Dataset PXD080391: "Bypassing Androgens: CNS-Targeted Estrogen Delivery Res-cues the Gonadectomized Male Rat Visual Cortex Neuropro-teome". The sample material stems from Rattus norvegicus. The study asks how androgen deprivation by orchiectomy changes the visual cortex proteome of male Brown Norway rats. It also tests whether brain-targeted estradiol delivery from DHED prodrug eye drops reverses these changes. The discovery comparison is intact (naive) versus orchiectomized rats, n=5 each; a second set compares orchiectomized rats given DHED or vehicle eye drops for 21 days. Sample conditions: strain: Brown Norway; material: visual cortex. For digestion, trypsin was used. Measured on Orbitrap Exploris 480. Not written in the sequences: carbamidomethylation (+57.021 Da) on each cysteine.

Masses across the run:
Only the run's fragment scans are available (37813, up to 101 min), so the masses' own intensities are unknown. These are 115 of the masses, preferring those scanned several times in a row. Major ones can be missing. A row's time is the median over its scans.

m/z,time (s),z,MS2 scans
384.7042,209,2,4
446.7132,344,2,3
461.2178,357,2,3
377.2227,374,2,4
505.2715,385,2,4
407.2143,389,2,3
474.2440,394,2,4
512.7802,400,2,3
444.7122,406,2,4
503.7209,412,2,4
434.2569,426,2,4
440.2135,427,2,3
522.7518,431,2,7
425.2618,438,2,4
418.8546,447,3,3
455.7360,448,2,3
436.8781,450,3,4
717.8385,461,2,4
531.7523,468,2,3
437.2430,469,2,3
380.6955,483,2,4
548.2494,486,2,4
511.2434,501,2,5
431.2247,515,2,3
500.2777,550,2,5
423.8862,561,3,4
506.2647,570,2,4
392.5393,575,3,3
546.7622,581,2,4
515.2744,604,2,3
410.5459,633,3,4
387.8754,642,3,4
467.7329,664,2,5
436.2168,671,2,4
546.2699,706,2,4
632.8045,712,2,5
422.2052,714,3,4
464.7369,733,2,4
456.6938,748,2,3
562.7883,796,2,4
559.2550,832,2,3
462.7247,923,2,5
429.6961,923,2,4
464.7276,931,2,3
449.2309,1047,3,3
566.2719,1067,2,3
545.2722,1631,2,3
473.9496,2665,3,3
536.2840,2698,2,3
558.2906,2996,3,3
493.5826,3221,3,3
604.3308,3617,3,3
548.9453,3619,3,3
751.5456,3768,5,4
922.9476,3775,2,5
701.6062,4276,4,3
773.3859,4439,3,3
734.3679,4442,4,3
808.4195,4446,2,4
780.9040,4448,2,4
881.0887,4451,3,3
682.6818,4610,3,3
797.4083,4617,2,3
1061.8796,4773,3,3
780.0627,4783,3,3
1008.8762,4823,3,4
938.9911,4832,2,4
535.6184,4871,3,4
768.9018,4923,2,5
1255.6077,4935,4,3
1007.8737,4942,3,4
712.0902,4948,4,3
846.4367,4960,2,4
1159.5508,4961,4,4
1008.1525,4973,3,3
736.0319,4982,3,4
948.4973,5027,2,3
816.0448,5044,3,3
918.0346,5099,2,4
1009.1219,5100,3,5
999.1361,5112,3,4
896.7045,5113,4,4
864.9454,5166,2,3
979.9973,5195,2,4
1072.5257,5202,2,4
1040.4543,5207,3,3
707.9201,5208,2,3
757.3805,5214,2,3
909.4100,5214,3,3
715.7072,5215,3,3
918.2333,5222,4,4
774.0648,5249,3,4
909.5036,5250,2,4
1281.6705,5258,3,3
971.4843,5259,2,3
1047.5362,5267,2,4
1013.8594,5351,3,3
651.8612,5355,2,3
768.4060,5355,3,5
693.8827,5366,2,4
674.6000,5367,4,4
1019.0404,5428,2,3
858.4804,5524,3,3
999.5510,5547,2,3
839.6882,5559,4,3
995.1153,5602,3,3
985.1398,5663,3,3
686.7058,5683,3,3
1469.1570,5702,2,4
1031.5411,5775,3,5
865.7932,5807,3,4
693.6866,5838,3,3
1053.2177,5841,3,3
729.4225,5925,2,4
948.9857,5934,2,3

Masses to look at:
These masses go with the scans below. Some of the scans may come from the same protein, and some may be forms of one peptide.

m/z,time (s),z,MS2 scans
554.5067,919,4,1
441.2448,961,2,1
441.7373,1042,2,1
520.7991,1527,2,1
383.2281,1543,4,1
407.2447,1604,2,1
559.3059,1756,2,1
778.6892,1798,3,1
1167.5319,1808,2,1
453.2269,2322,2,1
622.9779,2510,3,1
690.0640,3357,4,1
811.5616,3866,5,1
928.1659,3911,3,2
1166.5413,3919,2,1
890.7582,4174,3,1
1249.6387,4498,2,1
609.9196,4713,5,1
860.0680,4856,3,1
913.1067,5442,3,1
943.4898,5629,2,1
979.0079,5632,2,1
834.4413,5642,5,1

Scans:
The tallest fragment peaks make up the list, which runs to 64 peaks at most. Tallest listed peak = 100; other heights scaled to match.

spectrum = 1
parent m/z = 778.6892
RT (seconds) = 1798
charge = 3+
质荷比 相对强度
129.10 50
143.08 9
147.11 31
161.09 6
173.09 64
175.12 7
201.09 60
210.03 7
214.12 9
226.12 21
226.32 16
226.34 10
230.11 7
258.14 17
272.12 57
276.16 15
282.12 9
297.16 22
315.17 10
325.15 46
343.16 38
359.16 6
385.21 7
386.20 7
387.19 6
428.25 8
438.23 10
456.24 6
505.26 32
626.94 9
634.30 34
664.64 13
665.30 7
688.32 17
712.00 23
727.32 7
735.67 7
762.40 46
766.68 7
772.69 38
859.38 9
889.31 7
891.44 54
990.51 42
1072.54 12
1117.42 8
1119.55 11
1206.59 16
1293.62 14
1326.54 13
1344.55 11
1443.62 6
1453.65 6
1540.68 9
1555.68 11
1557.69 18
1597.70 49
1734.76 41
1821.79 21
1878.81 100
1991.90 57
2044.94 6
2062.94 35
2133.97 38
Putative IDs: {"EAAALGSHGSCSSEVEKETQEK": "99%"}
Protein: V-type proton ATPase subunit G (Atp6v1g1, B2GUV5)
Peak annotations: 1878.81 y17; 173.09 a2; 201.09 b2; 1991.90 y18; 272.12 b3; 891.44 y7; 129.10 y1-H2O; 1597.70 y14; 325.15 b4-H2O; 762.40 y6; 990.51 y8; 1734.76 y15; 772.69 prec-H2O³⁺; 343.16 b4; 2133.97 y20; 2062.94 y19; 634.30 y5; 505.26 y4; 147.11 y1; 712.00 y20³⁺; 1821.79 y16; 688.32 y19³⁺; 258.14 y2-H2O; 1206.59 y10; 276.16 y2; 1293.62 y11; 1326.54 b14-H2O; 1344.55 b14; 1119.55 y9; 315.17 a4; 438.23 b5-H2O; 143.08 int AA; 282.12 int GSH; 1540.68 y13; 214.12 int AAA; 859.38 y15-NH3²⁺; 428.25 a5; 230.11 int TQ; 386.20 y3-H2O; 727.32 y12²⁺; 735.67 y21³⁺; 2044.94 y19-H2O; 359.16 int ETQ; 456.24 b5; 387.19 y3-NH3; 1453.65 y12; 1443.62 b15

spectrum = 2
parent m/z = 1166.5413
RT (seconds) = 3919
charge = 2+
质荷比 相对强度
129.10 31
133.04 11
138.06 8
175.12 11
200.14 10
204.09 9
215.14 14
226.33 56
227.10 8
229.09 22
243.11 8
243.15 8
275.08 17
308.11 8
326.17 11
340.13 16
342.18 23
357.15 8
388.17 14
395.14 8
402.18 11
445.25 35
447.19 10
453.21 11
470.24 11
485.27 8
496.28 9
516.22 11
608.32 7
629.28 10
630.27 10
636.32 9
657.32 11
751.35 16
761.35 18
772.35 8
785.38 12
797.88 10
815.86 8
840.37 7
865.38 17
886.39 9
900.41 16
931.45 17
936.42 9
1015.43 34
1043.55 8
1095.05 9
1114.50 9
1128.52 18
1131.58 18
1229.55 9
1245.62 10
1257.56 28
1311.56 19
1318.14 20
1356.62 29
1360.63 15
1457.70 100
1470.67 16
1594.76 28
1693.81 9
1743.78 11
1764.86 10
Putative IDs: {"LEGGKGDQDDLEVNCLQNNLT": "99%"}
Protein: Chondroitin sulfate proteoglycan 5 (Cspg5, Q9ERQ6)
Peak annotations: 1015.43 b10; 1356.62 b13; 1257.56 b12; 342.18 int NNL; 1128.52 b11; 1470.67 b14; 900.41 b9; 388.17 int NCL; 215.14 a2; 785.38 b8; 1743.78 b16; 516.22 int NCLQ; 657.32 b7; 470.24 int LQNN; 133.04 C(cam) immonium; 402.18 int CLQ; 629.28 b12²⁺; 936.42 b17²⁺; 485.27 b5; 815.86 b15²⁺; 357.15 int QNN; 243.15 int GGK
Another precursor seems to contribute: KCFSIDNPGYEPEVVAVHPGGDTVAVGGSDGNVR, charge 3, m/z 1167.22; its peaks: 175.12 y1; 445.25 y4; 636.32 b5; 751.35 b6; 761.35 y8; 865.38 b7; 931.45 y10; 1131.58 y12; 1311.56 b11; 1457.70 y16; 1594.76 y17; 1764.86 y19

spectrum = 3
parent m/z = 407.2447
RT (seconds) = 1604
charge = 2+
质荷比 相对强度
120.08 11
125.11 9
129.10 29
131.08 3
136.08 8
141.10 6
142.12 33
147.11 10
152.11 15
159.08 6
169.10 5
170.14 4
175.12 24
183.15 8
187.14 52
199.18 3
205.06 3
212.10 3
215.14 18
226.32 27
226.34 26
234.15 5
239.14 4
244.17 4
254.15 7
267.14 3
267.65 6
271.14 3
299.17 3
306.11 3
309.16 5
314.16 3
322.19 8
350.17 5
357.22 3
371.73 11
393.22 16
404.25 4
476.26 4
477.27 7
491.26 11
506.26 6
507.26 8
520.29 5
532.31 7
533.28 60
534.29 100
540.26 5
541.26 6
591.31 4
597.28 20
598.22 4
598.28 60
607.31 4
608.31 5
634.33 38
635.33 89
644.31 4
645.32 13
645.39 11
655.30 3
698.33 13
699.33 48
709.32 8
Putative IDs: {"APIQGLSK": "90%"}
Protein: Cilia- and flagella-associated protein 418 (Cfap418, Q6AY71)
Peak annotations: 129.10 y1-H2O; 645.39 y6; 371.73 y7²⁺; 147.11 y1; 532.31 y5; 141.10 a2; 234.15 y2; 169.10 b2; 404.25 y4

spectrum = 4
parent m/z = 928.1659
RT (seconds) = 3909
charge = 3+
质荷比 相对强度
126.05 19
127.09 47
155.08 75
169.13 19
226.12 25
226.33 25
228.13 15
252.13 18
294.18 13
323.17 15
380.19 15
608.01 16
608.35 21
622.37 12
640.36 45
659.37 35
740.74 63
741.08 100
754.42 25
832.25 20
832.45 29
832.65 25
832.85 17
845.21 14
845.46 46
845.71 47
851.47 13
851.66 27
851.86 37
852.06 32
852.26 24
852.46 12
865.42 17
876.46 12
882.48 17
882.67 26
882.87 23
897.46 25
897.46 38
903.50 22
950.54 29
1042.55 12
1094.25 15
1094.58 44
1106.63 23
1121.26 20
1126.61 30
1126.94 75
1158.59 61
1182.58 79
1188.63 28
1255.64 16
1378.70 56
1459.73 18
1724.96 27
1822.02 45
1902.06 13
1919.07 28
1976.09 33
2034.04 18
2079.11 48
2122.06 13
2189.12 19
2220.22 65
Putative IDs: {"KAVQGGAAAPVVGAVQPVPGMPPMTQAPR": "90%"}
Protein: U1 small nuclear ribonucleoprotein A (Snrpa, A0A9K3Y6T2)
Peak annotations: 1182.58 y11; 1378.70 y13; 897.46 y8; 950.54 b11; 754.42 b9; 1106.63 b13; 851.47 b10

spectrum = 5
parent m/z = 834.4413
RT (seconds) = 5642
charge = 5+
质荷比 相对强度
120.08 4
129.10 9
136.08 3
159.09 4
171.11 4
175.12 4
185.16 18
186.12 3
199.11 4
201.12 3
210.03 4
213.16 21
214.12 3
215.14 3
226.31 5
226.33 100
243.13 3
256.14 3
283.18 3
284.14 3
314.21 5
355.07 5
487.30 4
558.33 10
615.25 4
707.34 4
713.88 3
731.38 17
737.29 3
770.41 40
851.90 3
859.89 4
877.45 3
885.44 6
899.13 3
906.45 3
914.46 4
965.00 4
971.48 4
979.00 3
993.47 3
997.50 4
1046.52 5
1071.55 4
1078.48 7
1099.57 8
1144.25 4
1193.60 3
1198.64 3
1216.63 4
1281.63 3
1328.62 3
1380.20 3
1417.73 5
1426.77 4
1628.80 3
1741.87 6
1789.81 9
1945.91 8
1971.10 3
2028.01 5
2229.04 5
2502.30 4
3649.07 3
Putative IDs: {"VLTPTQVMNRPSSISWDGLDPGKLYTLVLTDPDAPSRK": "60%"}
Protein: Phosphatidylethanolamine-binding protein 1 (Pebp1, P31044), if the peptide is right
Peak annotations: 770.41 y7; 213.16 b2; 185.16 a2; 558.33 y5; 129.10 y1-H2O; 1099.57 y10; 885.44 y8; 314.21 b3; 159.09 W immonium; 487.30 y4; 136.08 Y immonium; 283.18 int PGK; 1971.10 y18; 1198.64 y11

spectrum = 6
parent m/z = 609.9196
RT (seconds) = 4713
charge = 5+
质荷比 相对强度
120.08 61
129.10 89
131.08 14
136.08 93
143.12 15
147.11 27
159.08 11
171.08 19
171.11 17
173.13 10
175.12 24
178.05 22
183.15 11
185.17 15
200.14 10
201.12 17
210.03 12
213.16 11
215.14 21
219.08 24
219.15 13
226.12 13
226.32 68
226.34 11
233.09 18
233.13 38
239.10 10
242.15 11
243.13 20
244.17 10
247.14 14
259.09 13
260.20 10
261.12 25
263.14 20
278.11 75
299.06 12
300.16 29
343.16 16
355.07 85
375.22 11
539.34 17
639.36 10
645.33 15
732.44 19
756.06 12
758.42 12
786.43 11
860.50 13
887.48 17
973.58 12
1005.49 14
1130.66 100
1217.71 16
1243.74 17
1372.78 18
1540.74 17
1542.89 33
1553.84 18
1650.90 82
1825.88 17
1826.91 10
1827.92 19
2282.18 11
Putative IDs: {"YNIPYIETSAKDPPLNVDKTFHDLVR": "90%"}
Protein: Ras-related protein M-Ras (Mras, P97538)
Peak annotations: 136.08 Y immonium; 1650.90 y14; 278.11 b2; 120.08 F immonium; 175.12 y1; 1553.84 y13; 887.48 y7; 786.43 y6; 2282.18 y20; 639.36 y5

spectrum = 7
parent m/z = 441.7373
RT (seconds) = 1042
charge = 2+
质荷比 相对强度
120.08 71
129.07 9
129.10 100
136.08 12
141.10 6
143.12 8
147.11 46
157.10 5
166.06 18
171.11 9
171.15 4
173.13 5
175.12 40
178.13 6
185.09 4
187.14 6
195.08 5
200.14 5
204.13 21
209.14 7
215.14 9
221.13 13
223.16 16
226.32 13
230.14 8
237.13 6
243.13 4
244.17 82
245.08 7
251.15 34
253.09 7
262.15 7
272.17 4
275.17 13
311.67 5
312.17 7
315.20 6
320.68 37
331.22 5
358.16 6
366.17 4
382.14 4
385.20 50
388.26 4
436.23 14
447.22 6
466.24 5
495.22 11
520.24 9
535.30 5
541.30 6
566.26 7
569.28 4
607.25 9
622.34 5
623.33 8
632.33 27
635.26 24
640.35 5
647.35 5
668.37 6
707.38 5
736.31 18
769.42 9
Putative IDs: {"LHDQ(+0.98)LAGK": "99%"}
Protein: Phosphatidylethanolamine-binding protein 1 (Pebp1, P31044)
Peak annotations: 129.10 y1-H2O; 385.20 y7²⁺; 147.11 y1; 251.15 b2; 632.33 y6; 204.13 y2; 223.16 a2; 275.17 y3; 495.22 b4; 358.16 int DQ(+0.98)L; 388.26 y4; 382.14 int HDQ(+0.98); 366.17 b3

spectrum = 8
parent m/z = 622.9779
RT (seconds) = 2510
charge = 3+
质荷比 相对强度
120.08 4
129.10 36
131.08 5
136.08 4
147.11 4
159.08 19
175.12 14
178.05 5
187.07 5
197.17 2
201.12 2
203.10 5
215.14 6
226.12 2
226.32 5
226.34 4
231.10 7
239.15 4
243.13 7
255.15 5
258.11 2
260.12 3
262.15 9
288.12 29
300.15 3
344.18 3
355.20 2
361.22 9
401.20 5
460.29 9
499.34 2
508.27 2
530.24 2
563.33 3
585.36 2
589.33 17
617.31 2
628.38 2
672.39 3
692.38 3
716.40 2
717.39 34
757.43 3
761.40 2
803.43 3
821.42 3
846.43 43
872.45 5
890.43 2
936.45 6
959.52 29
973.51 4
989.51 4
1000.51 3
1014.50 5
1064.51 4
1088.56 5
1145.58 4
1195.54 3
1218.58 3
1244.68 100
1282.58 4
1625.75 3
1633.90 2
Putative IDs: {"KLTELSMQDEELM(+15.99)KR": "90%"}
Protein: Mitochondrial import inner membrane translocase subunit Tim10 (Timm10, P62074)
Peak annotations: 175.12 y1; 936.45 y7; 872.45 y7-CH4SO; 1282.58 y10; 1064.51 y8; 672.39 b6; 821.42 y6; 563.33 y4; 1625.75 y13; 1218.58 y10-CH4SO; 692.38 y5; 803.43 b7; 757.43 y6-CH4SO; 1195.54 y9; 1000.51 y8-CH4SO; 585.36 b5; 499.34 y4-CH4SO; 628.38 y5-CH4SO
Another precursor seems to contribute: TGELEQEVVSR, charge 2, m/z 623.82; its peaks: 159.08 b2; 262.15 y2; 288.12 b3; 361.22 y3; 401.20 b4; 460.29 y4; 530.24 b5; 589.33 y5; 717.39 y6; 846.43 y7; 959.52 y8; 1088.56 y9; 1145.58 y10

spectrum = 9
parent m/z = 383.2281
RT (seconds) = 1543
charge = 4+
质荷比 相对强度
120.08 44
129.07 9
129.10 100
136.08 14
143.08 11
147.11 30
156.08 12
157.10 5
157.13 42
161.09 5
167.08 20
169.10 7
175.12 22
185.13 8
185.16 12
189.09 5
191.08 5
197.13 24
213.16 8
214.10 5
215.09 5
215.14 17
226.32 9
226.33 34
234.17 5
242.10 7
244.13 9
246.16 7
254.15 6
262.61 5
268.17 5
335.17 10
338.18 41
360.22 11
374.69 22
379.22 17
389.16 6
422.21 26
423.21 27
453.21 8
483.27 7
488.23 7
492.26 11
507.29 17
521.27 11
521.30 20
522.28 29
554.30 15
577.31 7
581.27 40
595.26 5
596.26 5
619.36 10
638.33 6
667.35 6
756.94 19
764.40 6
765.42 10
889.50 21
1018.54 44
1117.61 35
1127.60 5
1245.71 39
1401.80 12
Putative IDs: {"KGVKVENRPFLSR": "99%"}
Protein: Neurotrimin (Ntm, Q62718)
Peak annotations: 120.08 F immonium; 1018.54 y8; 1245.71 y10; 1117.61 y9; 175.12 y1; 889.50 y7; 1401.80 y12; 619.36 y5; 169.10 b2-NH3; 268.17 b3-NH3

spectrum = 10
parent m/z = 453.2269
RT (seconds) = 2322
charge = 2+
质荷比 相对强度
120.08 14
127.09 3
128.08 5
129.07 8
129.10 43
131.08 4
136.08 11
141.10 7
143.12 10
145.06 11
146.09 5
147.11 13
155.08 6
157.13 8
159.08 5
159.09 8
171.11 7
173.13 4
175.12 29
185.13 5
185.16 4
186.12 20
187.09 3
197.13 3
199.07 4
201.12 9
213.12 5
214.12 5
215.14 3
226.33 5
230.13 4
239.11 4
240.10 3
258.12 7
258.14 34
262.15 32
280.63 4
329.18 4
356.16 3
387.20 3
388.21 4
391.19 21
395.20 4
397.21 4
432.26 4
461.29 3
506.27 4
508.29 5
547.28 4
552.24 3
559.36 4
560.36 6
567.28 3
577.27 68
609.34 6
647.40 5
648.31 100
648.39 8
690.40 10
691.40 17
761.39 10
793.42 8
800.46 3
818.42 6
Putative IDs: {"SGLAWESR": "99%"}
Protein: Chondroitin sulfate proteoglycan 5 (Cspg5, Q9ERQ6)
Peak annotations: 648.31 y5; 577.27 y4; 258.14 b3; 262.15 y2; 175.12 y1; 391.19 y3; 145.06 b2; 761.39 y6; 143.12 int GL-CO; 157.13 int LA-CO; 159.09 W immonium; 258.12 int AW; 171.11 int GL; 818.42 y7; 185.13 int LA; 280.63 y4-NH3²⁺; 230.13 int AW-CO; 329.18 b4

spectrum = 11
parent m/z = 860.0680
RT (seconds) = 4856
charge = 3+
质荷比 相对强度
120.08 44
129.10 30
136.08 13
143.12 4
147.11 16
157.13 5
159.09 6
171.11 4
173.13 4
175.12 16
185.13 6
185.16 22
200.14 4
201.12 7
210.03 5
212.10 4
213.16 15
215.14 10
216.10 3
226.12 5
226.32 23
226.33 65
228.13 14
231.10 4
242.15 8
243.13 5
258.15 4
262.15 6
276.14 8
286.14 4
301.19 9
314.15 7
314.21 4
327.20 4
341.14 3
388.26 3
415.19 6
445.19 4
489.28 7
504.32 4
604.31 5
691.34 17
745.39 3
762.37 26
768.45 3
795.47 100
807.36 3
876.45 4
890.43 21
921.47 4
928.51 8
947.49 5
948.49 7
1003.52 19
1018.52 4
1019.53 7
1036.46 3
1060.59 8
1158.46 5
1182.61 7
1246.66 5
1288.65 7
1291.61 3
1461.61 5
Putative IDs: not identified

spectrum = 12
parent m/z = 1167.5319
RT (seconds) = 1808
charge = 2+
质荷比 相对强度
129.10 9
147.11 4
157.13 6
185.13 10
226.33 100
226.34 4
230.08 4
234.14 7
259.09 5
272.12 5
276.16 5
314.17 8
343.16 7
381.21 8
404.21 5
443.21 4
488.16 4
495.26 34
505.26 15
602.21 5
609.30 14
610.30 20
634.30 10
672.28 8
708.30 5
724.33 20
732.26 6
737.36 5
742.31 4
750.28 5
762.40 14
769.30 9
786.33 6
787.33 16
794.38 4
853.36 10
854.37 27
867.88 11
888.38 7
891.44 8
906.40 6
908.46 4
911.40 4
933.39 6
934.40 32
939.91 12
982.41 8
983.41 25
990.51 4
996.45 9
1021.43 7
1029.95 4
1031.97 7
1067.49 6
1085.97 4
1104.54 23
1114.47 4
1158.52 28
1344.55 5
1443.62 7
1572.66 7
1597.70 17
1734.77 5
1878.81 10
Same neutral mass as scan 1, in a different charge state and at about the same time. Recurring here: scan 1's y4, y5, y6, y7, y8, y14, y15 and y17.
Putative IDs: {"EAAALGSHGSCSSEVEKETQEK": "99%"}
Protein: V-type proton ATPase subunit G (Atp6v1g1, B2GUV5)
Peak annotations: 495.26 b6-H2O; 1158.52 prec-H2O²⁺; 1597.70 y14; 505.26 y4; 762.40 y6; 939.91 y17²⁺; 867.88 y15²⁺; 1878.81 y17; 634.30 y5; 129.10 y1-H2O; 996.45 y18²⁺; 891.44 y7; 343.16 b4; 1572.66 b16; 1031.97 y19²⁺; 1443.62 b15; 1021.43 b20-NH3²⁺; 1067.49 y20²⁺; 906.40 b18-H2O²⁺; 272.12 b3; 737.36 b8; 1344.55 b14; 276.16 y2; 1734.77 y15; 404.21 y3; 911.40 y16²⁺; 990.51 y8; 147.11 y1; 1085.97 b21-NH3²⁺; 794.38 b9; 1029.95 b20²⁺

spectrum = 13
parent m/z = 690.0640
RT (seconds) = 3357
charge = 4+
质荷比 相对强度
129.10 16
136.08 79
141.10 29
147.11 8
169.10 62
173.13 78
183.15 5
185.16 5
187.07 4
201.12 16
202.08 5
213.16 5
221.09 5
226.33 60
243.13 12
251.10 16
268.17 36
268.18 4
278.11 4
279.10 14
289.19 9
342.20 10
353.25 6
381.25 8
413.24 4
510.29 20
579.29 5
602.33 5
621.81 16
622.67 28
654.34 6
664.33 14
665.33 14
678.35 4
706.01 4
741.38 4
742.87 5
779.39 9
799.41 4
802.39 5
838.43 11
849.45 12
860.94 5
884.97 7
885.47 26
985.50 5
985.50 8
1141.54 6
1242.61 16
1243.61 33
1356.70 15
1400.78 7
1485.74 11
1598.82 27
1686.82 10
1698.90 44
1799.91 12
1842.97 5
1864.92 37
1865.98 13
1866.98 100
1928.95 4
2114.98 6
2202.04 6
Putative IDs: {"YDYNSGEELESYKGHFGPIHCVR": "90%"}
Protein: Serine-threonine kinase receptor-associated protein (Strap, Q5XIG8)
Peak annotations: 136.08 Y immonium; 251.10 a2; 279.10 b2; 1799.91 y15; 838.43 y7; 1686.82 y14; 779.39 y13²⁺; 985.50 y8; 2202.04 y19; 654.34 y11²⁺; 1928.95 y16

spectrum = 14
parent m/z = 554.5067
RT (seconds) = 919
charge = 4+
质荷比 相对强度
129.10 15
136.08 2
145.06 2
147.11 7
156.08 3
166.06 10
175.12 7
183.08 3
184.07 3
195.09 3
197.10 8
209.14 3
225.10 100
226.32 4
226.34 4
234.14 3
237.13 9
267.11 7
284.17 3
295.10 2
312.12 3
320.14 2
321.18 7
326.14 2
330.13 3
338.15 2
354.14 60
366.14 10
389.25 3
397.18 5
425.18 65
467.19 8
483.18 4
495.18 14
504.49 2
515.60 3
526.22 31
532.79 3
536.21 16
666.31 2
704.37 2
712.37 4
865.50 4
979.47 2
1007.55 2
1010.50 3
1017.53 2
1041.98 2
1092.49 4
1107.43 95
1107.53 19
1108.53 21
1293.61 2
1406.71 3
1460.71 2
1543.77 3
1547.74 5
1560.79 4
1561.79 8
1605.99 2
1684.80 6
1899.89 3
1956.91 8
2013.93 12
Putative IDs: {"GGSGGGGTHSGDRN(+0.98)GAQEKDTLR": "40%"}
Protein: Cilia- and flagella-associated protein 418 (Cfap418, Q6AY71), if the peptide is right
Peak annotations: 2013.93 y20; 1956.91 y19; 175.12 y1; 1684.80 y15; 1547.74 y14; 389.25 y3; 1899.89 y18; 184.07 b3-H2O; 1017.53 y9; 1460.71 y13; 1041.98 y21-H2O²⁺

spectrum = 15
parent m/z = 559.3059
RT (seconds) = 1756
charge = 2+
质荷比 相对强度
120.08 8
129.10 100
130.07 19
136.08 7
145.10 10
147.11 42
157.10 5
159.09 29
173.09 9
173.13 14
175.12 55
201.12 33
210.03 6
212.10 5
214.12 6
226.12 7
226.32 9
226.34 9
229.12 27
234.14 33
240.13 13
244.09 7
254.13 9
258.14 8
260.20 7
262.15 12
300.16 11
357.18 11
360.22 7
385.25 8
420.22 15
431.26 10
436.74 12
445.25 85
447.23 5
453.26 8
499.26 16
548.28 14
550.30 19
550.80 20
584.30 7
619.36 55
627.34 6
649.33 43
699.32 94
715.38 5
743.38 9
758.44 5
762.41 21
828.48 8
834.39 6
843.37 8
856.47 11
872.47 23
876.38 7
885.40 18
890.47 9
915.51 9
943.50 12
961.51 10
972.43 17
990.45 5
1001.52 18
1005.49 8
Putative IDs: {"VENRPFLSR": "90%"}
Protein: Neurotrimin (Ntm, Q62718)
Peak annotations: 445.25 y7²⁺; 619.36 y5; 175.12 y1; 201.12 a2; 229.12 b2; 872.47 y7-NH3; 550.80 prec-H2O²⁺+i; 550.30 prec-H2O²⁺; 1001.52 y8-NH3; 499.26 b4; 420.22 b7-NH3²⁺; 943.50 b8; 262.15 y2; 436.74 y7-NH3²⁺; 856.47 b7; 915.51 a8; 743.38 b6; 828.48 a7; 120.08 F immonium; 758.44 y6-NH3; 715.38 a6
Another precursor seems to contribute: RAPQMDWSK, charge 2, m/z 559.77; its peaks: 147.11 y1; 234.14 y2; 453.26 b4; 584.30 b5; 699.32 b6; 885.40 b7; 972.43 b8

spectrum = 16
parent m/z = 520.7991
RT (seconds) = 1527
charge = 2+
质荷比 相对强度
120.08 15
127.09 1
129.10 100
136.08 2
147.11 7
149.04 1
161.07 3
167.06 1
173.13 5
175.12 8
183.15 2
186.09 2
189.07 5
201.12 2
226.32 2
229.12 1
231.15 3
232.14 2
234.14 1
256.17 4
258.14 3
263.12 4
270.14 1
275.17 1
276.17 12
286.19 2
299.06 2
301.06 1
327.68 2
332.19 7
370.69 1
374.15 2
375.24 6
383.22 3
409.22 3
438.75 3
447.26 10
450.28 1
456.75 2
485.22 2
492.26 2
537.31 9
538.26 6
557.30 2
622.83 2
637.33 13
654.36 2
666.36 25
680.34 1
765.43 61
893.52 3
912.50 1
Putative IDs: {"FKVESFRK": "99%"}
Protein: Phosphatidylethanolamine-binding protein 1 (Pebp1, P31044)
Peak annotations: 129.10 y1-H2O; 765.43 y6; 666.36 y5; 120.08 F immonium; 276.17 b2; 447.26 y7²⁺; 537.31 y4; 147.11 y1; 375.24 b3; 893.52 y7; 438.75 y7-NH3²⁺; 383.22 y6²⁺; 286.19 y2-NH3; 201.12 int VE-CO; 450.28 y3; 229.12 int VE

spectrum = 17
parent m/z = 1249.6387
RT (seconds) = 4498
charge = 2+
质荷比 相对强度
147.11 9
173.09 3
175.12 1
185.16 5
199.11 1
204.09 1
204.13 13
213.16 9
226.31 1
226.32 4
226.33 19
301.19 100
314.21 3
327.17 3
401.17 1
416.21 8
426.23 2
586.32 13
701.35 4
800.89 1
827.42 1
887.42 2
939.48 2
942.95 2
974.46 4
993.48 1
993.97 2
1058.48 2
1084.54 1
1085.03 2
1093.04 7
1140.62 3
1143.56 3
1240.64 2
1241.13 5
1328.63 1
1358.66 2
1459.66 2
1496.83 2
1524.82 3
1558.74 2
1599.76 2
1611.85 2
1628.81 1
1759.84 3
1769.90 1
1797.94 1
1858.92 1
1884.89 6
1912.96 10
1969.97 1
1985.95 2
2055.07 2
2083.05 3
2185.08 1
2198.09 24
Putative IDs: {"VLTPTQVMNRPSSISWDGLDPGK": "99%"}
Protein: Phosphatidylethanolamine-binding protein 1 (Pebp1, P31044)
Peak annotations: 301.19 y3; 2198.09 b20; 204.13 y2; 586.32 y6; 1912.96 b17; 147.11 y1; 213.16 b2; 416.21 y4; 1093.04 y20²⁺; 1241.13 prec-NH3²⁺; 185.16 a2; 974.46 y9; 701.35 y7; 314.21 b3; 1140.62 b10; 1143.56 y21²⁺; 2083.05 b19; 1759.84 y16; 1524.82 b14; 327.17 int PTQ; 1496.83 a14; 1611.85 b15; 2055.07 a19; 1358.66 y13; 426.23 int PTQV; 1240.64 prec-H2O²⁺; 887.42 y8; 2185.08 y20; 1969.97 b18; 199.11 int TP; 1628.81 y15; 401.17 int DGLD; 1797.94 b16; 1858.92 y17

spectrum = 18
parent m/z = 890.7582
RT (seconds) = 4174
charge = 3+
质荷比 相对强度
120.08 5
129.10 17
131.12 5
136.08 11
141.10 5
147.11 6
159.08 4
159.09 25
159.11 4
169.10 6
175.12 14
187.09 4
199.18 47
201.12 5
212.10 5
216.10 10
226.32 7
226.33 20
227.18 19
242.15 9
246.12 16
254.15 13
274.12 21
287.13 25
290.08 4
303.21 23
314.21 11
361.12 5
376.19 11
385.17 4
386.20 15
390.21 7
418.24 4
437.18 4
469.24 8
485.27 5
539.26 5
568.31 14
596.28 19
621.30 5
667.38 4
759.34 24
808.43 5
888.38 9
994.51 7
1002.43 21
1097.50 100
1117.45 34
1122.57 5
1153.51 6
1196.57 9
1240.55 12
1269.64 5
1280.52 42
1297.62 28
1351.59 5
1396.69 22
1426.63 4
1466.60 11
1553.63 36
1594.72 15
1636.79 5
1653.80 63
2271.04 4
Putative IDs: {"GTLQCEASAVPSAEFQWFKDDKR": "90%"}
Protein: Neurotrimin (Ntm, Q62718)
Peak annotations: 1097.50 b11-NH3; 1653.80 y13; 159.09 W immonium; 303.21 y2; 175.12 y1; 254.15 b3-H2O; 994.51 y7; 361.12 int CEA; 808.43 y6; 1269.64 y9; 1636.79 y13-NH3; 1122.57 y8; 120.08 F immonium; 2271.04 y19; 159.08 b2; 418.24 y3; 385.17 int PSAE
Another precursor seems to contribute: LISWYDNEYGYSNR, charge 2, m/z 890.40; its peaks: 227.18 b2; 314.21 b3; 376.19 y3; 539.26 y4; 596.28 y5; 759.34 y6; 888.38 y7; 1002.43 y8; 1117.45 y9; 1280.52 y10; 1466.60 y11; 1553.63 y12

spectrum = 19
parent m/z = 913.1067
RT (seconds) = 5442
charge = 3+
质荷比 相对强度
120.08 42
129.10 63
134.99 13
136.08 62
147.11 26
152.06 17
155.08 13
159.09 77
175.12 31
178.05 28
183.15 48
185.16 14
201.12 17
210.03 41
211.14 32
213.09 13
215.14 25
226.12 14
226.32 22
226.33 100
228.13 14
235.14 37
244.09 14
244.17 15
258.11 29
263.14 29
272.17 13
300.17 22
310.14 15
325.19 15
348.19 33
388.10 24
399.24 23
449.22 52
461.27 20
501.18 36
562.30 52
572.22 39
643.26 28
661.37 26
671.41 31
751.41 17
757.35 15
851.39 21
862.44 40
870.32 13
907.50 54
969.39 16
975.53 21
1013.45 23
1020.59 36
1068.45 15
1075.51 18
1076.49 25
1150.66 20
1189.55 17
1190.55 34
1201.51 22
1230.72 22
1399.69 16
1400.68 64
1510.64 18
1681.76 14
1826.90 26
Putative IDs: {"YVWLVYEQEQPLNCDEPILSNK": "99%"}
Protein: Phosphatidylethanolamine-binding protein 1 (Pebp1, P31044)
Peak annotations: 159.09 W immonium; 129.10 y1-H2O; 136.08 Y immonium; 449.22 b3; 562.30 b4; 235.14 a2; 348.19 y3; 671.41 y6; 263.14 b2; 661.37 b5; 147.11 y1; 399.24 int VWL; 461.27 y4; 1075.51 y9; 1189.55 y10; 1399.69 y12; 325.19 int PLN

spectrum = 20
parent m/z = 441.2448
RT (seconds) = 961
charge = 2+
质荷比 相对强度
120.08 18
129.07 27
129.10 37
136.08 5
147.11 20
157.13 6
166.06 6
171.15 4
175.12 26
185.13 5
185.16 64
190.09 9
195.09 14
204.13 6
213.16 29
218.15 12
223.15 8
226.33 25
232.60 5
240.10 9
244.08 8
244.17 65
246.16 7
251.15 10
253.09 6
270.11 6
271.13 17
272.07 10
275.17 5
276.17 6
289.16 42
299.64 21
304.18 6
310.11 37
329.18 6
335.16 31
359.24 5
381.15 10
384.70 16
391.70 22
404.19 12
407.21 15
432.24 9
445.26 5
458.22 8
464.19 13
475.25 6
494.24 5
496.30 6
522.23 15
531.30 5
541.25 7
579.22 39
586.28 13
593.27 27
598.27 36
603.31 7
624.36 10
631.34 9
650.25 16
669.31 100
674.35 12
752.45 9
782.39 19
Relative to scan 7, this peptide measures about 0.99 Da lighter. The peaks in common include scan 7's b2, y1, y2 and y3. Moved by the same mass, divided by the ion's charge: that scan's b4 to 494.24, y6 to 631.34, y7²⁺ to 384.70.
Putative IDs: {"LHDQLAGK": "90%"}
Protein: Phosphatidylethanolamine-binding protein 1 (Pebp1, P31044)
Peak annotations: 129.10 y1-H2O; 147.11 y1; 384.70 y7²⁺; 251.15 b2; 631.34 y6; 432.24 prec-H2O²⁺; 223.15 a2; 204.13 y2; 494.24 b4; 275.17 y3
Another precursor seems to contribute: HGDPGDAAQQEAK, charge 3, m/z 441.87; its peaks: 195.09 b2; 218.15 y2; 310.11 b3; 464.19 b5; 475.25 y4; 579.22 b6; 603.31 y5; 650.25 b7; 674.35 y6

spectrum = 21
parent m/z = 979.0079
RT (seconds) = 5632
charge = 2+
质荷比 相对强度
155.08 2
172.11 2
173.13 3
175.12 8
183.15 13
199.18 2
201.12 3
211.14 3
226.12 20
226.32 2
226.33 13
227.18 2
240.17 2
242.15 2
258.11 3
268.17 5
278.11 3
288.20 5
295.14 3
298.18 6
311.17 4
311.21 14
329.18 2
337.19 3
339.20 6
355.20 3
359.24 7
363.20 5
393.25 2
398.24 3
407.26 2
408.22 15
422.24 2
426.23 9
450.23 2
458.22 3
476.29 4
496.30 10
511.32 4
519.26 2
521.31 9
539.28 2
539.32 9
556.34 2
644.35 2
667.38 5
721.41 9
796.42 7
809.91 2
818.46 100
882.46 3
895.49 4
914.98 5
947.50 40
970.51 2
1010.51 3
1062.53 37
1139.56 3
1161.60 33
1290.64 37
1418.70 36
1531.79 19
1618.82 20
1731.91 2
Putative IDs: {"AGPLSLQEVDEPPQHALR": "99%"}
Protein: Phosphatidylethanolamine-binding protein 1 (Pebp1, P31044)
Peak annotations: 818.46 y7; 947.50 y8; 1062.53 y9; 1290.64 y11; 1418.70 y12; 1161.60 y10; 226.12 b3; 1618.82 y14; 1531.79 y13; 408.22 b5-H2O; 311.21 a4; 183.15 int PL-CO; 496.30 y4; 521.31 b6-H2O; 426.23 b5; 539.32 b6; 721.41 y6; 175.12 y1; 359.24 y3; 796.42 b8; 298.18 int PLS; 339.20 b4; 914.98 y16²⁺; 667.38 b7; 268.17 int GPL; 288.20 y2; 311.17 int SLQ-H2O; 511.32 a6; 895.49 b9; 211.14 int PL; 1139.56 b11; 398.24 a5; 258.11 int QE; 201.12 int LS; 355.20 int GPLS; 458.22 int SLQE; 173.13 int LS-CO; 1010.51 b10; 1731.91 y15; 155.08 int GP; 329.18 int SLQ; 242.15 int LQ; 970.51 prec-NH3²⁺; 809.91 y14²⁺; 644.35 int PPQHAL

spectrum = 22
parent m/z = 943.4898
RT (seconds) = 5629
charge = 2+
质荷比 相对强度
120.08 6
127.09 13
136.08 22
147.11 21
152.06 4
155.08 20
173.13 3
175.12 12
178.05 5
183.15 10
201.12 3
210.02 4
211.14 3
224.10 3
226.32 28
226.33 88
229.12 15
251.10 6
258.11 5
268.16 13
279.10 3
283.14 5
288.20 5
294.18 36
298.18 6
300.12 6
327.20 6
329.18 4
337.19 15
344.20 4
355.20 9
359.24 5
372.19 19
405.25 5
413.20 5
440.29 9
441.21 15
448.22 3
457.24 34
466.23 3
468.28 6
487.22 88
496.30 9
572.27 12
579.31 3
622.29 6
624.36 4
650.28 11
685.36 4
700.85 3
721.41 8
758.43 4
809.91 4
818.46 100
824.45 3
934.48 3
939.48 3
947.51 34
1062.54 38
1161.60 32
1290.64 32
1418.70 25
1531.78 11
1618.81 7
Compared with scan 21, this peptide measures about 71.04 Da lighter. The peaks in common include that scan's y8, y9, y10, y11, y12, y13, y14 and y14²⁺. Shifted by that mass: scan 21's b3 to 155.08 (b2 here), b4 to 268.16 (b3 here), b5 to 355.20 (b4 here), b6 to 468.28 (b5 here), b9 to 824.45 (b8 here).
Putative IDs: {"GPLSLQEVDEPPQHALR": "99%"}
Protein: Phosphatidylethanolamine-binding protein 1 (Pebp1, P31044)
Peak annotations: 818.46 y7; 1062.54 y9; 947.51 y8; 1290.64 y11; 1161.60 y10; 1418.70 y12; 155.08 b2; 337.19 b4-H2O; 229.12 int EV; 127.09 a2; 268.16 b3; 175.12 y1; 1531.78 y13; 183.15 int PL-CO; 355.20 b4; 440.29 a5; 496.30 y4; 721.41 y6; 1618.81 y14; 327.20 a4; 298.18 int PLS; 468.28 b5; 359.24 y3; 288.20 y2; 258.11 int QE; 809.91 y14²⁺; 624.36 y5; 329.18 int SLQ; 939.48 b9; 579.31 b6-NH3; 201.12 int LS; 824.45 b8; 934.48 prec-H2O²⁺; 173.13 int LS-CO; 700.85 y12-H2O²⁺; 211.14 int PL

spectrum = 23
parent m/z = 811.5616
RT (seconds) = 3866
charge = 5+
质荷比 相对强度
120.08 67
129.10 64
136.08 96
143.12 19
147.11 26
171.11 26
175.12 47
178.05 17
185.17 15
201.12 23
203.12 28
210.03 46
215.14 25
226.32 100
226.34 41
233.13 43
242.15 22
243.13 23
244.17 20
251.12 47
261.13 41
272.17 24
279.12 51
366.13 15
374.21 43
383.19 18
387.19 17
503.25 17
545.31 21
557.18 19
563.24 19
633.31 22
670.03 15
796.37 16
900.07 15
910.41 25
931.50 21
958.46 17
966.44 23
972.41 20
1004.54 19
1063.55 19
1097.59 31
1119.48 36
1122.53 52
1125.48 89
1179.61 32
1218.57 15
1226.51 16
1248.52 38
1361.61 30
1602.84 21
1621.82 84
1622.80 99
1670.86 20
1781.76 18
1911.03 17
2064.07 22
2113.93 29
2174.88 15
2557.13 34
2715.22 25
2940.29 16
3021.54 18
Putative IDs: {"FMIQGGDFSNQNGTGGESIYGEKFEDENFHYKHDR": "60%"}
Protein: Peptidyl-prolyl cis-trans isomerase D (Ppid, Q6DGG0), if the peptide is right
Peak annotations: 136.08 Y immonium; 120.08 F immonium; 279.12 b2; 251.12 a2; 175.12 y1; 2557.13 y21; 2113.93 y16; 2715.22 y23; 387.19 int GESI; 2940.29 y25-NH3

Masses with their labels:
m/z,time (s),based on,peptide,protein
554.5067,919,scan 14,GGSGGGGTHSGDRN(+0.98)GAQEKDTLR (only a guess),"Cfap418, if the peptide is right"
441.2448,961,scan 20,LHDQLAGK,Pebp1
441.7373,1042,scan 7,LHDQ(+0.98)LAGK,Pebp1
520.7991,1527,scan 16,FKVESFRK,Pebp1
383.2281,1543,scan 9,KGVKVENRPFLSR,Ntm
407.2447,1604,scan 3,APIQGLSK,Cfap418
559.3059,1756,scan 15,VENRPFLSR,Ntm
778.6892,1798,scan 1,EAAALGSHGSCSSEVEKETQEK,Atp6v1g1
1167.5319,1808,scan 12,EAAALGSHGSCSSEVEKETQEK,Atp6v1g1
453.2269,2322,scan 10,SGLAWESR,Cspg5
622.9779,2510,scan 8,KLTELSMQDEELM(+15.99)KR,Timm10
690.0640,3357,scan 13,YDYNSGEELESYKGHFGPIHCVR,Strap
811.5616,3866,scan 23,FMIQGGDFSNQNGTGGESIYGEKFEDENFHYKHDR (uncertain),"Ppid, if the peptide is right"
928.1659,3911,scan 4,KAVQGGAAAPVVGAVQPVPGMPPMTQAPR,Snrpa
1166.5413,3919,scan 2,LEGGKGDQDDLEVNCLQNNLT,Cspg5
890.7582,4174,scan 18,GTLQCEASAVPSAEFQWFKDDKR,Ntm
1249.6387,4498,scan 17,VLTPTQVMNRPSSISWDGLDPGK,Pebp1
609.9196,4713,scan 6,YNIPYIETSAKDPPLNVDKTFHDLVR,Mras
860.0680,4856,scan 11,unknown,-
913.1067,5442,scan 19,YVWLVYEQEQPLNCDEPILSNK,Pebp1
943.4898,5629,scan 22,GPLSLQEVDEPPQHALR,Pebp1
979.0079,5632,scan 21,AGPLSLQEVDEPPQHALR,Pebp1
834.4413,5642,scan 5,VLTPTQVMNRPSSISWDGLDPGKLYTLVLTDPDAPSRK (uncertain),"Pebp1, if the peptide is right"

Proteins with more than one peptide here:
- Scans 2 and 10: 2 peptides of Chondroitin sulfate proteoglycan 5 (Cspg5, Q9ERQ6). These scans cover residues 48-55 and 551-571 of its 571 residues.
- Scans 7, 16, 17, 19, 20, 21 and 22: 6 peptides of Phosphatidylethanolamine-binding protein 1 (Pebp1, P31044). These scans cover residues 9-26, 40-62, 120-141, 149-156 and 180-187 of its 187 residues. Scan 5 may belong here too.
- Scans 9, 15 and 18: 3 peptides of Neurotrimin (Ntm, Q62718). These scans cover residues 239-261 and 267-279 of its 344 residues.